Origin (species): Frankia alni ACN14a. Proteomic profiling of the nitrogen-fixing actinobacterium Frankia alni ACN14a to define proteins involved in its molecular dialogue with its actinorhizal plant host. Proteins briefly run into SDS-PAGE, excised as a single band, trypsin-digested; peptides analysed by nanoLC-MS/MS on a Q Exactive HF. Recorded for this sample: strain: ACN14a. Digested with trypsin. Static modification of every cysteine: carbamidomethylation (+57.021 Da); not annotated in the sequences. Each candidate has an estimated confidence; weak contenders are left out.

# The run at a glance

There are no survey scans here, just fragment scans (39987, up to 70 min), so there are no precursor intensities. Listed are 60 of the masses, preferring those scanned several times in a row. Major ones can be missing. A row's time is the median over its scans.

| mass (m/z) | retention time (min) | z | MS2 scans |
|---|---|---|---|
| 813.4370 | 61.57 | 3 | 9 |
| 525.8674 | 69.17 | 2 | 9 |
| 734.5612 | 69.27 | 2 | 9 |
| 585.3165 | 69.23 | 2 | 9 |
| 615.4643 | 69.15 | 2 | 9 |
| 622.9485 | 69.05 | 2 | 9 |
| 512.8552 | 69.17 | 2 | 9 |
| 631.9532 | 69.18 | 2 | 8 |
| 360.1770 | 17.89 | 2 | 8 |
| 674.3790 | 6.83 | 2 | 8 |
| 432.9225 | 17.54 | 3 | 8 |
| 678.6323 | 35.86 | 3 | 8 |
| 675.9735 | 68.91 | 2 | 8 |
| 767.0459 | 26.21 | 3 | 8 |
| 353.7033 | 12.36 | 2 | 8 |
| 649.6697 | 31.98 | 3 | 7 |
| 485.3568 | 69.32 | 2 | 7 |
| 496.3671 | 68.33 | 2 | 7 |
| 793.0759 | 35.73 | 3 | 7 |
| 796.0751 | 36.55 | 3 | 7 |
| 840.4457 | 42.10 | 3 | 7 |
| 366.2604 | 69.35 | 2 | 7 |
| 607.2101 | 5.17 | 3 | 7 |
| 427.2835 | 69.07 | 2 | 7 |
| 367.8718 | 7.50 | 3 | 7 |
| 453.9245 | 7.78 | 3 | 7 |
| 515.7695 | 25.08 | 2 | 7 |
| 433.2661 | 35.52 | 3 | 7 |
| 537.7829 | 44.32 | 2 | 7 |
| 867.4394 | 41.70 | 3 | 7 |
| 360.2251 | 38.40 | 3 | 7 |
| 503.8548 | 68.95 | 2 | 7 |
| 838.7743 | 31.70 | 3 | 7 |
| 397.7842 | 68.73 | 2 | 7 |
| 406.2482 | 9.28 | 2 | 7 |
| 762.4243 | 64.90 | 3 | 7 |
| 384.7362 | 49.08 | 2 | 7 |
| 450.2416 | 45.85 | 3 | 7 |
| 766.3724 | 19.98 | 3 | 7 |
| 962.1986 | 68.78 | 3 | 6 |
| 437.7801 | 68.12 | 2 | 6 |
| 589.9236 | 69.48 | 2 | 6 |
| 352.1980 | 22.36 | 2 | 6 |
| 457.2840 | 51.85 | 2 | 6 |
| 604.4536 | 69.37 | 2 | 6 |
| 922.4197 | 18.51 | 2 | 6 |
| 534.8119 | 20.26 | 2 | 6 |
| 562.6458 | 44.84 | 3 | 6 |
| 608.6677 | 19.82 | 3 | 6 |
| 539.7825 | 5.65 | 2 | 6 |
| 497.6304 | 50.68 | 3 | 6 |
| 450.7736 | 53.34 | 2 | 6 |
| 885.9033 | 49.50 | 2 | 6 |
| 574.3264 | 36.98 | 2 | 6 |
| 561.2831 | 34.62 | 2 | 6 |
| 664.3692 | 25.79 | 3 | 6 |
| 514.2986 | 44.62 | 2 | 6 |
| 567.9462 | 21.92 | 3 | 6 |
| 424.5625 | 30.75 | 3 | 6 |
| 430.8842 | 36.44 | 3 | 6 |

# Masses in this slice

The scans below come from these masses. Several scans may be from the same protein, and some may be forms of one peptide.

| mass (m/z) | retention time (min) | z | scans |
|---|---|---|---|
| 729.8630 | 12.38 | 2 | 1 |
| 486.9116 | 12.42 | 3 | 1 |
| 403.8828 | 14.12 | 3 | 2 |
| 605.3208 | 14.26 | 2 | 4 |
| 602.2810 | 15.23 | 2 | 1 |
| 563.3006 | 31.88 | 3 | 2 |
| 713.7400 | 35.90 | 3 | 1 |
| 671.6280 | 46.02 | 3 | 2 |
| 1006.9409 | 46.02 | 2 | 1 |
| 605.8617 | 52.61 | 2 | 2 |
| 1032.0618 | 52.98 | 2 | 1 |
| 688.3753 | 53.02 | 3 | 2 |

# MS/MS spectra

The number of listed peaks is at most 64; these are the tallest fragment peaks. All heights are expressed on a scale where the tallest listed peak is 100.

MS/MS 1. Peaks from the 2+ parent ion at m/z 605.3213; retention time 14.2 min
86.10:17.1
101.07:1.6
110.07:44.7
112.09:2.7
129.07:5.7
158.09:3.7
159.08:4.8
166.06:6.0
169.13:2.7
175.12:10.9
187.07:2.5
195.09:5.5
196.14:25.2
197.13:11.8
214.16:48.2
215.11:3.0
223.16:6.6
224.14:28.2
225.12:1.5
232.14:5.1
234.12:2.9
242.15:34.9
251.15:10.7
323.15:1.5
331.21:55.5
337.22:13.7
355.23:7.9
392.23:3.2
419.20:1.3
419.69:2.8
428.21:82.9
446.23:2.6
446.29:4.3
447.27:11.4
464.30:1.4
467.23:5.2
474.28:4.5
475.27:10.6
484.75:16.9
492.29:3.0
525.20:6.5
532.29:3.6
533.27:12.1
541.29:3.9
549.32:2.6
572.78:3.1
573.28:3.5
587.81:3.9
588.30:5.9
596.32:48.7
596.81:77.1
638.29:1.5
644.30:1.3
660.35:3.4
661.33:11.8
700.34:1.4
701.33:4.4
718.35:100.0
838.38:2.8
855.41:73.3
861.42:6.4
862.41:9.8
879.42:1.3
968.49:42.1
Assignments: 175.12 y1 +R, 232.14 y2 +G, 331.21 y3 +V, 446.23 y4 +D, 533.27 y5 +S, 661.33 y6 +Q, 718.35 y7 +G, 855.41 y8 +H, 428.21 y8^2, 968.49 y9 +I, 484.75 y9^2, 541.29 y10^2 +I, 242.15 b2 +QI, 355.23 b3 +I, 492.29 b4 +H, 549.32 b5 +G, 158.09 y1-17, 215.11 y2-17, 644.30 y6-17, 700.34 y7-18, 701.33 y7-17, 838.38 y8-17, 419.20 y8-18^2, 419.69 y8-17^2, 224.14 b2-18, 225.12 b2-17, 337.22 b3-18, 474.28 b4-18, 475.27 b4-17, 532.29 b5-17, 660.35 b6-17, 861.42 b8-18, 862.41 b8-17, 101.07 a1, 214.16 a2, 464.30 a4, 596.32 precursor-18^2, 596.81 precursor-17^2, 195.09 int. HG, 223.16 int. IH-28, 251.15 int. IH, 323.15 int. HGQ, 86.10 imm(L/I), 110.07 imm(H), 112.09 imm(R-17)
Possible peptides:
1. QIIHGQSDVGR: 99%

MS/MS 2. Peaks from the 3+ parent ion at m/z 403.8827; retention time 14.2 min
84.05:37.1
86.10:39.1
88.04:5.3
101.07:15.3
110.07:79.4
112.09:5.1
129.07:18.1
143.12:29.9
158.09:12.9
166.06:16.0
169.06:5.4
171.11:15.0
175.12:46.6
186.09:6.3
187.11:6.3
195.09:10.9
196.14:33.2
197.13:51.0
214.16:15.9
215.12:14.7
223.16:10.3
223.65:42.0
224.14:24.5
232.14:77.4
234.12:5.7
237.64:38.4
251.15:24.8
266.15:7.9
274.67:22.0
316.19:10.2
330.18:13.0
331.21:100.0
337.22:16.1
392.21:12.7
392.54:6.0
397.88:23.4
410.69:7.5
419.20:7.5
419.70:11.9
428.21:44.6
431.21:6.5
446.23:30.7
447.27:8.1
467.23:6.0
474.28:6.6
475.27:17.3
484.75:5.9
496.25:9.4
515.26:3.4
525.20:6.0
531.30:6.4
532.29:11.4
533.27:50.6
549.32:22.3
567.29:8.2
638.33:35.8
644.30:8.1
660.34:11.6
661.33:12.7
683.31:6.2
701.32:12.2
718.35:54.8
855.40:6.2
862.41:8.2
The same neutral mass as scan 1, at another charge and at about the same time. The peaks in common include that scan's y3, y4, y5, y6, y7, y8, y8^2 and y9^2.
Assignments: 175.12 y1 +R, 232.14 y2 +G, 331.21 y3 +V, 446.23 y4 +D, 533.27 y5 +S, 661.33 y6 +Q, 718.35 y7 +G, 855.40 y8 +H, 428.21 y8^2, 484.75 y9^2 +I, 549.32 b5, 158.09 y1-17, 215.12 y2-17, 515.26 y5-18, 644.30 y6-17, 701.32 y7-17, 419.20 y8-18^2, 419.70 y8-17^2, 224.14 b2-18, 337.22 b3-18, 474.28 b4-18, 475.27 b4-17, 237.64 b4-18^2, 531.30 b5-18, 532.29 b5-17, 266.15 b5-18^2, 660.34 b6-17, 330.18 b6-18^2, 862.41 b8-17, 431.21 b8-18^2, 101.07 a1, 214.16 a2, 397.88 precursor-18^3, 186.09 int. GQ, 195.09 int. HG, 223.16 int. IH-28, 251.15 int. IH, 84.05 imm(Q-17), 86.10 imm(L/I), 88.04 imm(D), 110.07 imm(H), 112.09 imm(R-17)
Possible peptides:
1. QIIHGQSDVGR: 99%

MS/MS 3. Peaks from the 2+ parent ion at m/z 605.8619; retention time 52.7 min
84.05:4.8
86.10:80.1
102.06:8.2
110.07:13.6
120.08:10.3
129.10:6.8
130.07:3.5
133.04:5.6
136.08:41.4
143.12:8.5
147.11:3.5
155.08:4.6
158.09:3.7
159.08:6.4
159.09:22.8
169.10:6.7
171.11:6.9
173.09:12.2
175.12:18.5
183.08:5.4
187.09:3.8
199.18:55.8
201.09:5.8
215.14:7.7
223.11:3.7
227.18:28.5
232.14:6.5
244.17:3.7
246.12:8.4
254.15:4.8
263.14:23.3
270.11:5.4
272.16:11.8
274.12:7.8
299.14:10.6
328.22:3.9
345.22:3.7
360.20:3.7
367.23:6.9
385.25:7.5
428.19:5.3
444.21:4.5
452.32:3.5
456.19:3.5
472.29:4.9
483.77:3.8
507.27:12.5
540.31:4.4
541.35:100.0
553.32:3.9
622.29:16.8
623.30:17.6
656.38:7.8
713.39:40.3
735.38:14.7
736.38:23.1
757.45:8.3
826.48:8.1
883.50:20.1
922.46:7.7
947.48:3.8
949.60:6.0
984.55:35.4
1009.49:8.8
Assignments: 175.12 y1 +R, 232.14 y2 +G, 541.35 y5 +PLV, 656.38 y6 +D, 713.39 y7 +G, 826.48 y8 +I, 883.50 y9 +G, 984.55 y10 +T, 227.18 b2 +LL, 328.22 b3 +T, 385.25 b4 +G, 158.09 y1-17, 483.77 y10-18^2, 540.31 y11-18^2, 367.23 b4-18, 199.18 a2, 143.12 int. GI-28, 159.08 int. TG, 171.11 int. GI, 215.14 int. LT, 254.15 int. LTG-18, 270.11 int. GDP, 272.16 int. LTG, 86.10 imm(L/I)
Possible peptides:
1. LLTGIGDPLVGR: 99%

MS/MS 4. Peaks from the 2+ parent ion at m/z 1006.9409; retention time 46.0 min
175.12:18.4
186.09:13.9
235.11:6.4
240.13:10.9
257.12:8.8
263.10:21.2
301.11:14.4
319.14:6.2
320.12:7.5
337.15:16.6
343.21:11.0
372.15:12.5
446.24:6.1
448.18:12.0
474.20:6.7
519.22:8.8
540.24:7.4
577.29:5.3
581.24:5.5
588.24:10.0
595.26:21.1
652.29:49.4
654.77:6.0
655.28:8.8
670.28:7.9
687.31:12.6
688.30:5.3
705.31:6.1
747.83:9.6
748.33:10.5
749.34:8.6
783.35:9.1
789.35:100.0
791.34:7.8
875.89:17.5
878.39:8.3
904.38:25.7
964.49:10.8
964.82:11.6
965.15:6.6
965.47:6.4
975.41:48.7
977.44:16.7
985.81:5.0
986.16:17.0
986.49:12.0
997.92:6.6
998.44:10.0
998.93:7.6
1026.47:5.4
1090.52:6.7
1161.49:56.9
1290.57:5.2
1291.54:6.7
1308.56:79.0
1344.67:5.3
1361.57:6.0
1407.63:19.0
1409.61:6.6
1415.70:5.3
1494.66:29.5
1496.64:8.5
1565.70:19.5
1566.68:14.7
Assignments: 175.12 y1 +R, 595.26 y4 +PCY, 652.29 y5 +G, 789.35 y6 +H, 904.38 y7 +D, 975.41 y8 +A, 1161.49 y9 +W, 581.24 y9^2, 1308.56 y10 +F, 1407.63 y11 +V, 1494.66 y12 +S, 747.83 y12^2, 1565.70 y13 +A, 783.35 y13^2, 875.89 y15^2 +GQ, 263.10 b2 +FD, 320.12 b3 +G, 448.18 b4 +Q, 519.22 b5 +A, 1291.54 y10-17, 588.24 b6-18, 687.31 b7-18, 688.30 b7-17, 235.11 a2, 186.09 int. GQ, 257.12 int. GQA, 301.11 int. DGQ, 372.15 int. DGQA, 748.33 y12^2 13C
Possible peptides:
1. FDGQASVFWADHGPCYR: 99%

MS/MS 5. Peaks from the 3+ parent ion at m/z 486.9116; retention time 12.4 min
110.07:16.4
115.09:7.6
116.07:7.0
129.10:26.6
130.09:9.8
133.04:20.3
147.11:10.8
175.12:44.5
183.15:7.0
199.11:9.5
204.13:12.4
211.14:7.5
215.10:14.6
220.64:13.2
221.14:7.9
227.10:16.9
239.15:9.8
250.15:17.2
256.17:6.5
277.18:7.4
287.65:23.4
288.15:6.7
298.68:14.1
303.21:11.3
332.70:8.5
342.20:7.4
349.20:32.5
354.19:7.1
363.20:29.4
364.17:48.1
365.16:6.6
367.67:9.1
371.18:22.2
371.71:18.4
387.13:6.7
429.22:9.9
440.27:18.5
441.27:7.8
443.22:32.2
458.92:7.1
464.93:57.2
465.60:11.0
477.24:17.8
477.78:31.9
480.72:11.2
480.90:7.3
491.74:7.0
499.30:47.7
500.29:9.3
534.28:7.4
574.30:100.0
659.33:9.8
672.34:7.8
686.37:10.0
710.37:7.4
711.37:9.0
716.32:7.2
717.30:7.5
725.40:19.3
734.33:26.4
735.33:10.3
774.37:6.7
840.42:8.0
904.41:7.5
Assignments: 147.11 y1 +K, 204.13 y2 +G, 364.17 y3 +C, 574.30 y5 +PL, 287.65 y5^2, 734.33 y6 +C, 367.67 y6^2, 480.72 y8^2 +PE, 256.17 b2 +VR, 499.30 b4 +KD, 250.15 b4^2, 298.68 b5^2 +P, 725.40 b6 +E, 363.20 b6^2, 443.22 b7^2 +C, 491.74 b8^2 +P, 129.10 y1-18, 130.09 y1-17, 717.30 y6-17, 239.15 b2-17, 354.19 b6-18^2, 480.90 precursor-18^3, 183.15 int. PL-28, 199.11 int. PE-28, 211.14 int. PL, 227.10 int. PE, 371.18 int. CPL, 133.04 imm(C(cam))
Possible peptides:
1. VRKDPECPLCGK: 99%

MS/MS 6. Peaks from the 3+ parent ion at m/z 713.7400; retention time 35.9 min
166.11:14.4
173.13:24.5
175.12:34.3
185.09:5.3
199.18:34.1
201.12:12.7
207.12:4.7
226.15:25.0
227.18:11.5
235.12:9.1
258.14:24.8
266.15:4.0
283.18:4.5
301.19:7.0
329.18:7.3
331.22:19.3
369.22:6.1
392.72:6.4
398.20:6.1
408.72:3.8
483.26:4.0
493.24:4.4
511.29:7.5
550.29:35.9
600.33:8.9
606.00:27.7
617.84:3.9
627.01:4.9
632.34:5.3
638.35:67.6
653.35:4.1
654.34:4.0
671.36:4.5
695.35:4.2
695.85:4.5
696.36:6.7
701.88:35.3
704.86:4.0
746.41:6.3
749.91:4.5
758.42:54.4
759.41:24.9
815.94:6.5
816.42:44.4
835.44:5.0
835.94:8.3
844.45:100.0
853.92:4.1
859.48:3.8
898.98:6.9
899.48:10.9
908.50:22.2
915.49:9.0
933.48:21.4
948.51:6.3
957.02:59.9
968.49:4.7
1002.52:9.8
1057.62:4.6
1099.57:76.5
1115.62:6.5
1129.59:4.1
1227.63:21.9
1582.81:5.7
Assignments: 175.12 y1 +R, 331.22 y2 +R, 166.11 y2^2, 671.36 y5 +PQD, 392.72 y6^2 +L, 617.84 y10^2, 653.35 y11^2 +A, 701.88 y12^2 +P, 758.42 y13^2 +L, 815.94 y14^2 +D, 844.45 y15^2 +G, 908.50 y16^2 +K, 606.00 y16^3, 957.02 y17^2 +P, 638.35 y17^3, 227.18 b2 +LI, 654.34 y5-17, 749.91 y13-17^2, 835.44 y15-18^2, 835.94 y15-17^2, 948.51 y17-17^2, 199.18 a2, 226.15 int. PK, 283.18 int. PKG, 398.20 int. PKGD
Possible peptides:
1. LIPKGDLPAHLAELPQDRR: 99%

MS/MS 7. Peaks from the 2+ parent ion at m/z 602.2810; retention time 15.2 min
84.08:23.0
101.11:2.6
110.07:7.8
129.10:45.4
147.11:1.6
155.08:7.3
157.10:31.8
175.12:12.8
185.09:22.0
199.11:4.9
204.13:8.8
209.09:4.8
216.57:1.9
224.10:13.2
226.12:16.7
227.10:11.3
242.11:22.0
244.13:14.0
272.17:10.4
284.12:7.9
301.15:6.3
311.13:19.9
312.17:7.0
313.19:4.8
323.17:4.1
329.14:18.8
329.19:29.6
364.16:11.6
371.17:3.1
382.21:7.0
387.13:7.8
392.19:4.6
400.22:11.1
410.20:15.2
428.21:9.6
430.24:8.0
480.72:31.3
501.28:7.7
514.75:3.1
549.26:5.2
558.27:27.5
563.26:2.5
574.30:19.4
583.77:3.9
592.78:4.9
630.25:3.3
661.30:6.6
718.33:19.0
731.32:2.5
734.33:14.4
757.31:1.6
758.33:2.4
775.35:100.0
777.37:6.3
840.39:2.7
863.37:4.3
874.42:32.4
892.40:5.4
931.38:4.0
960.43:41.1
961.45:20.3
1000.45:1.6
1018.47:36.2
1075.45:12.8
Compared with scan 5, this peptide measures about 255.17 Da lighter. Shared peaks include scan 5's y1, y2, y3, y5, y6 and y8^2. Shifted by that mass: that scan's b4 to 244.13 (b2 here).
Assignments: 147.11 y1 +K, 204.13 y2 +G, 364.16 y3 +C, 574.30 y5 +PL, 734.33 y6 +C, 863.37 y7 +E, 960.43 y8 +P, 480.72 y8^2, 1075.45 y9 +D, 244.13 b2 +KD, 630.25 b5 +PEC, 840.39 b7 +PL, 129.10 y1-18, 226.12 b2-18, 227.10 b2-17, 323.17 b3-18, 101.11 a1, 313.19 a3, 371.17 int. CPL, 387.13 int. PEC, 84.08 imm(K-17)
Possible peptides:
1. KDPECPLCGK: 99%
Probably co-isolated: SPGSVGGCATPGR, charge 2, m/z 601.78; its peaks: 175.12 y1, 185.09 b2, 242.11 b3, 329.14 b4, 329.19 y3, 428.21 b5, 430.24 y4, 501.28 y5, 718.33 y7, 775.35 y8, 874.42 y9, 961.45 y10, 1018.47 y11

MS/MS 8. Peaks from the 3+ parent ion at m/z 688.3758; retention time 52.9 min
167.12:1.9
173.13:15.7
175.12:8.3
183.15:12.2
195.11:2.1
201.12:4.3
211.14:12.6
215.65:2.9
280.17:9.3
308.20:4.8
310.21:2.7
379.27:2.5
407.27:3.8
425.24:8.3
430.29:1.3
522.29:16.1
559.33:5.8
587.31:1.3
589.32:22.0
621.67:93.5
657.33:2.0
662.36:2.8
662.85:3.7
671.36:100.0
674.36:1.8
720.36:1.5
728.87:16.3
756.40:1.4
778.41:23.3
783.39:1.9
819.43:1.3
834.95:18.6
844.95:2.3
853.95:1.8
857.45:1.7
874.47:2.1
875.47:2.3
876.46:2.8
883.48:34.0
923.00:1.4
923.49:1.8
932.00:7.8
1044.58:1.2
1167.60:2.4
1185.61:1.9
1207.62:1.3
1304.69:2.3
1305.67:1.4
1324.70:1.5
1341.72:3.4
Assignments: 175.12 y1 +R, 430.29 y3 +VR, 215.65 y3^2, 559.33 y4 +E, 280.17 y4^2, 674.36 y5 +D, 874.47 y7 +TV, 1044.58 y9 +GL, 587.31 y10^2 +E, 1341.72 y12 +PA, 671.36 y12^2, 728.87 y13^2 +D, 778.41 y14^2 +V, 834.95 y15^2 +L, 883.48 y16^2 +P, 589.32 y16^3, 932.00 y17^2 +P, 621.67 y17^3, 201.12 b2 +SL, 657.33 y5-17, 756.40 y6-17, 857.45 y7-17, 1324.70 y12-17, 662.36 y12-18^2, 662.85 y12-17^2, 720.36 y13-17^2, 923.00 y17-18^2, 923.49 y17-17^2, 173.13 a2, 167.12 int. PP-28, 183.15 int. LP-28, 195.11 int. PP, 211.14 int. LP, 308.20 int. LPP, 310.21 int. PLV, 407.27 int. PPLV, 425.24 int. PLVD, 522.29 int. PPLVD, 875.47 y7 13C
Possible peptides:
1. SLPPLVDPAEGLTVDEVRR: 99%

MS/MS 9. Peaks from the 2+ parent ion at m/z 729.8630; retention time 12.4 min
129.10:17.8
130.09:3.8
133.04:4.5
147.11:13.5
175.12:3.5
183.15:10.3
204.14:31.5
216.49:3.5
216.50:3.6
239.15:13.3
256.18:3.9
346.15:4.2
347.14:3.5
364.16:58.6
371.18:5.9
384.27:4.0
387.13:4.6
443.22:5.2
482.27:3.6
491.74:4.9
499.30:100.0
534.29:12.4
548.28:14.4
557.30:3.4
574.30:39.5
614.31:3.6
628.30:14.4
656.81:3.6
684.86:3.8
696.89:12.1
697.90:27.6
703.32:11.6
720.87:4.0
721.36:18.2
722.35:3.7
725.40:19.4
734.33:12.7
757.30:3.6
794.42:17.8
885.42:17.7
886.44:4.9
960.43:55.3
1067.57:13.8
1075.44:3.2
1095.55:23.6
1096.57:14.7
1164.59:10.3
The same neutral mass as scan 5, in a different charge state and at about the same time. The peaks in common include that scan's b6, b7^2, b8^2, y1, y2, y3, y5 and y6.
Assignments: 147.11 y1 +K, 204.14 y2 +G, 364.16 y3 +C, 574.30 y5 +PL, 734.33 y6 +C, 960.43 y8 +PE, 1075.44 y9 +D, 256.18 b2 +VR, 384.27 b3 +K, 499.30 b4 +D, 725.40 b6 +PE, 885.42 b7 +C, 443.22 b7^2, 491.74 b8^2 +P, 1095.55 b9 +L, 548.28 b9^2, 628.30 b10^2 +C, 656.81 b11^2 +G, 129.10 y1-18, 130.09 y1-17, 346.15 y3-18, 347.14 y3-17, 239.15 b2-17, 482.27 b4-17, 1067.57 a9, 720.87 precursor-18^2, 721.36 precursor-17^2, 371.18 int. CPL, 387.13 int. PEC, 757.30 int. PECPLC, 133.04 imm(C(cam))
Possible peptides:
1. VRKDPECPLCGK: 99%

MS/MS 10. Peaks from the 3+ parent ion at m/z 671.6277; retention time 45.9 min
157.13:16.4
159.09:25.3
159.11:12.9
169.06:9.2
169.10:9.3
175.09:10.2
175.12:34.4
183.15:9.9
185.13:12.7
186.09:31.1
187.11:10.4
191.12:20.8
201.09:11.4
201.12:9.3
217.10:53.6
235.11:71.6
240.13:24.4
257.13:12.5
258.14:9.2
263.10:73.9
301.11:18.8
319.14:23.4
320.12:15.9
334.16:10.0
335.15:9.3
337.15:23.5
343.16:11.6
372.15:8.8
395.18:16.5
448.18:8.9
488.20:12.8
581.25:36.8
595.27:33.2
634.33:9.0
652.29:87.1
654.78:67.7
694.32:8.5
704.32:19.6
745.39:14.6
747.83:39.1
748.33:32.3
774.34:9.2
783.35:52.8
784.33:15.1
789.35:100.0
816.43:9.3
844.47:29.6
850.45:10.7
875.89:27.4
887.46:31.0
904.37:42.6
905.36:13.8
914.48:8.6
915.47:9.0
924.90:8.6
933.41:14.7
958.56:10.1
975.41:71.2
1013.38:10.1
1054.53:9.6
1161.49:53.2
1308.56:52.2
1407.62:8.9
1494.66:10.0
Same neutral mass as scan 4, at another charge and at about the same time. The peaks in common include scan 4's y9, y9^2, y10, y11, y12, y12^2, y13^2 and y15^2.
Assignments: 175.12 y1 +R, 595.27 y4 +PCY, 652.29 y5 +G, 789.35 y6 +H, 395.18 y6^2, 904.37 y7 +D, 975.41 y8 +A, 1161.49 y9 +W, 581.25 y9^2, 1308.56 y10 +F, 654.78 y10^2, 1407.62 y11 +V, 704.32 y11^2, 1494.66 y12 +S, 747.83 y12^2, 783.35 y13^2 +A, 875.89 y15^2 +GQ, 933.41 y16^2 +D, 263.10 b2 +FD, 320.12 b3 +G, 448.18 b4 +Q, 774.34 y13-18^2, 235.11 a2, 159.11 int. SV-28, 169.10 int. SV-18, 186.09 int. GQ, 187.11 int. SV, 240.13 int. ASV-18, 257.13 int. GQA, 258.14 int. ASV, 301.11 int. DGQ, 334.16 int. FW, 372.15 int. DGQA, 159.09 imm(W)
Possible peptides:
1. FDGQASVFWADHGPCYR: 99%

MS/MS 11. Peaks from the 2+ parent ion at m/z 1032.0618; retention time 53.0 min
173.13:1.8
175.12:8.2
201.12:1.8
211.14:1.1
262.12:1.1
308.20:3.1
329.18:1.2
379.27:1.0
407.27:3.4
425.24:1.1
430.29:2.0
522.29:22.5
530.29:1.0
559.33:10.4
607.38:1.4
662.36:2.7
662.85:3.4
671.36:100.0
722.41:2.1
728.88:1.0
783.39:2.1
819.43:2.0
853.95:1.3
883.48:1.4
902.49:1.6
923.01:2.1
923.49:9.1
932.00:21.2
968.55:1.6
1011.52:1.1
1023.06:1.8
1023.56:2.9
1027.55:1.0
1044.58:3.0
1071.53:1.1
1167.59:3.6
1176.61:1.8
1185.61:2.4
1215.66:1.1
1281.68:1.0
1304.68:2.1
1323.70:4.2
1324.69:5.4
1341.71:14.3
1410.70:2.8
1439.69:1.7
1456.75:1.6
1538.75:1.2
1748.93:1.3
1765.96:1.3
The same neutral mass as scan 8, at another charge and at about the same time. Shared peaks include scan 8's y3, y4, y9, y12, y12^2, y13^2, y16^2 and y17^2.
Assignments: 175.12 y1 +R, 430.29 y3 +VR, 559.33 y4 +E, 1044.58 y9, 1341.71 y12 +PAE, 671.36 y12^2, 1456.75 y13 +D, 728.88 y13^2, 1765.96 y16 +PLV, 883.48 y16^2, 932.00 y17^2 +P, 201.12 b2 +SL, 607.38 b6, 722.41 b7 +D, 1027.55 y9-17, 1323.70 y12-18, 1324.69 y12-17, 662.36 y12-18^2, 662.85 y12-17^2, 1748.93 y16-17, 923.01 y17-18^2, 923.49 y17-17^2, 173.13 a2, 1023.06 precursor-18^2, 1023.56 precursor-17^2, 211.14 int. LP, 308.20 int. LPP, 407.27 int. PPLV, 425.24 int. PLVD, 522.29 int. PPLVD
Possible peptides:
1. SLPPLVDPAEGLTVDEVRR: 90%

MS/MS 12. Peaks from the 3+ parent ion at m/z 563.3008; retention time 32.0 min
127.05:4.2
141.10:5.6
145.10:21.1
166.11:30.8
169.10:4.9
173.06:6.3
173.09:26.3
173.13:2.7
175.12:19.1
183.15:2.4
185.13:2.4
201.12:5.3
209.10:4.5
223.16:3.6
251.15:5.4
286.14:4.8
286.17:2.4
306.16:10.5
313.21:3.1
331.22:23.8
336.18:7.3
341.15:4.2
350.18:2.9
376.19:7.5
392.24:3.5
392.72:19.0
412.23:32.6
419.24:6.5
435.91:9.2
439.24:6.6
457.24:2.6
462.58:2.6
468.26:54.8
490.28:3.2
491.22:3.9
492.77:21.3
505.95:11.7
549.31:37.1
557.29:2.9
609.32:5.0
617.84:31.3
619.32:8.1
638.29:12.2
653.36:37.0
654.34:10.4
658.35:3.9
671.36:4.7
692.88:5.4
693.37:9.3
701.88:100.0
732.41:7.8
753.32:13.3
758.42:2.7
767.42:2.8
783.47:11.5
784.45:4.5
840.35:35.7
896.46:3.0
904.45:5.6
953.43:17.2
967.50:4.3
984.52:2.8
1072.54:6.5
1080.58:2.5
Compared with scan 6, this peptide measures about 451.32 Da lighter. Shared peaks include scan 6's y2, y2^2, y5, y6^2, y10^2, y11^2, y12^2 and y13^2.
Assignments: 175.12 y1 +R, 331.22 y2 +R, 166.11 y2^2, 671.36 y5 +PQD, 336.18 y5^2, 784.45 y6 +L, 392.72 y6^2, 457.24 y7^2 +E, 984.52 y8 +A, 492.77 y8^2, 549.31 y9^2 +L, 617.84 y10^2 +H, 653.36 y11^2 +A, 701.88 y12^2 +P, 468.26 y12^3, 758.42 y13^2 +L, 505.95 y13^3, 173.06 b2 +GD, 286.14 b3 +L, 904.45 b9, 313.21 y2-18, 767.42 y6-17, 896.46 y7-17, 967.50 y8-17, 1080.58 y9-17, 609.32 y10-17^2, 692.88 y12-18^2, 693.37 y12-17^2, 557.29 precursor-18^3, 141.10 int. PA-28, 169.10 int. PA, 185.13 int. LA, 209.10 int. AH, 223.16 int. HL-28, 251.15 int. HL, 306.16 int. PAH, 341.15 int. PQD, 419.24 int. LPAH, 490.28 int. PAHLA, 619.32 int. PAHLAE
Possible peptides:
1. GDLPAHLAELPQDRR: 99%
Probably co-isolated: TALSDFDSNR, charge 2, m/z 563.26; its peaks: 173.09 b2, 286.17 b3, 376.19 y3, 491.22 y4, 638.29 y5, 753.32 y6, 840.35 y7, 953.43 y8

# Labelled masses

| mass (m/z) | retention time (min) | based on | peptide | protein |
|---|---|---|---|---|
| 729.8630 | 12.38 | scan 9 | VRKDPECPLCGK | moeB |
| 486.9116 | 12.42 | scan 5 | VRKDPECPLCGK | moeB |
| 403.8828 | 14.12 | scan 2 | QIIHGQSDVGR | moeB |
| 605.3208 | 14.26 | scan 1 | QIIHGQSDVGR | moeB |
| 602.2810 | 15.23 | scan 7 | KDPECPLCGK | moeB |
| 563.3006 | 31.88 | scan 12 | GDLPAHLAELPQDRR | moeB |
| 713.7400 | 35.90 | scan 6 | LIPKGDLPAHLAELPQDRR | moeB |
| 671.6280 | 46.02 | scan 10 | FDGQASVFWADHGPCYR | moeB |
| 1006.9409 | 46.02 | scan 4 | FDGQASVFWADHGPCYR | moeB |
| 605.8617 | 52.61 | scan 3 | LLTGIGDPLVGR | moeB |
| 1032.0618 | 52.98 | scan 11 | SLPPLVDPAEGLTVDEVRR | moeB |
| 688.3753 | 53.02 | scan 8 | SLPPLVDPAEGLTVDEVRR | moeB |

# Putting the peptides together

- Scans 1, 2, 3, 4, 5, 6, 7, 8, 9, 10, 11 and 12: 8 peptides of Probable adenylyltransferase/sulfurtransferase MoeZ (moeB, Q0RD00). These scans cover residues 2-20, 83-93, 166-182, 221-232, 248-259 and 325-343 of its 390 residues.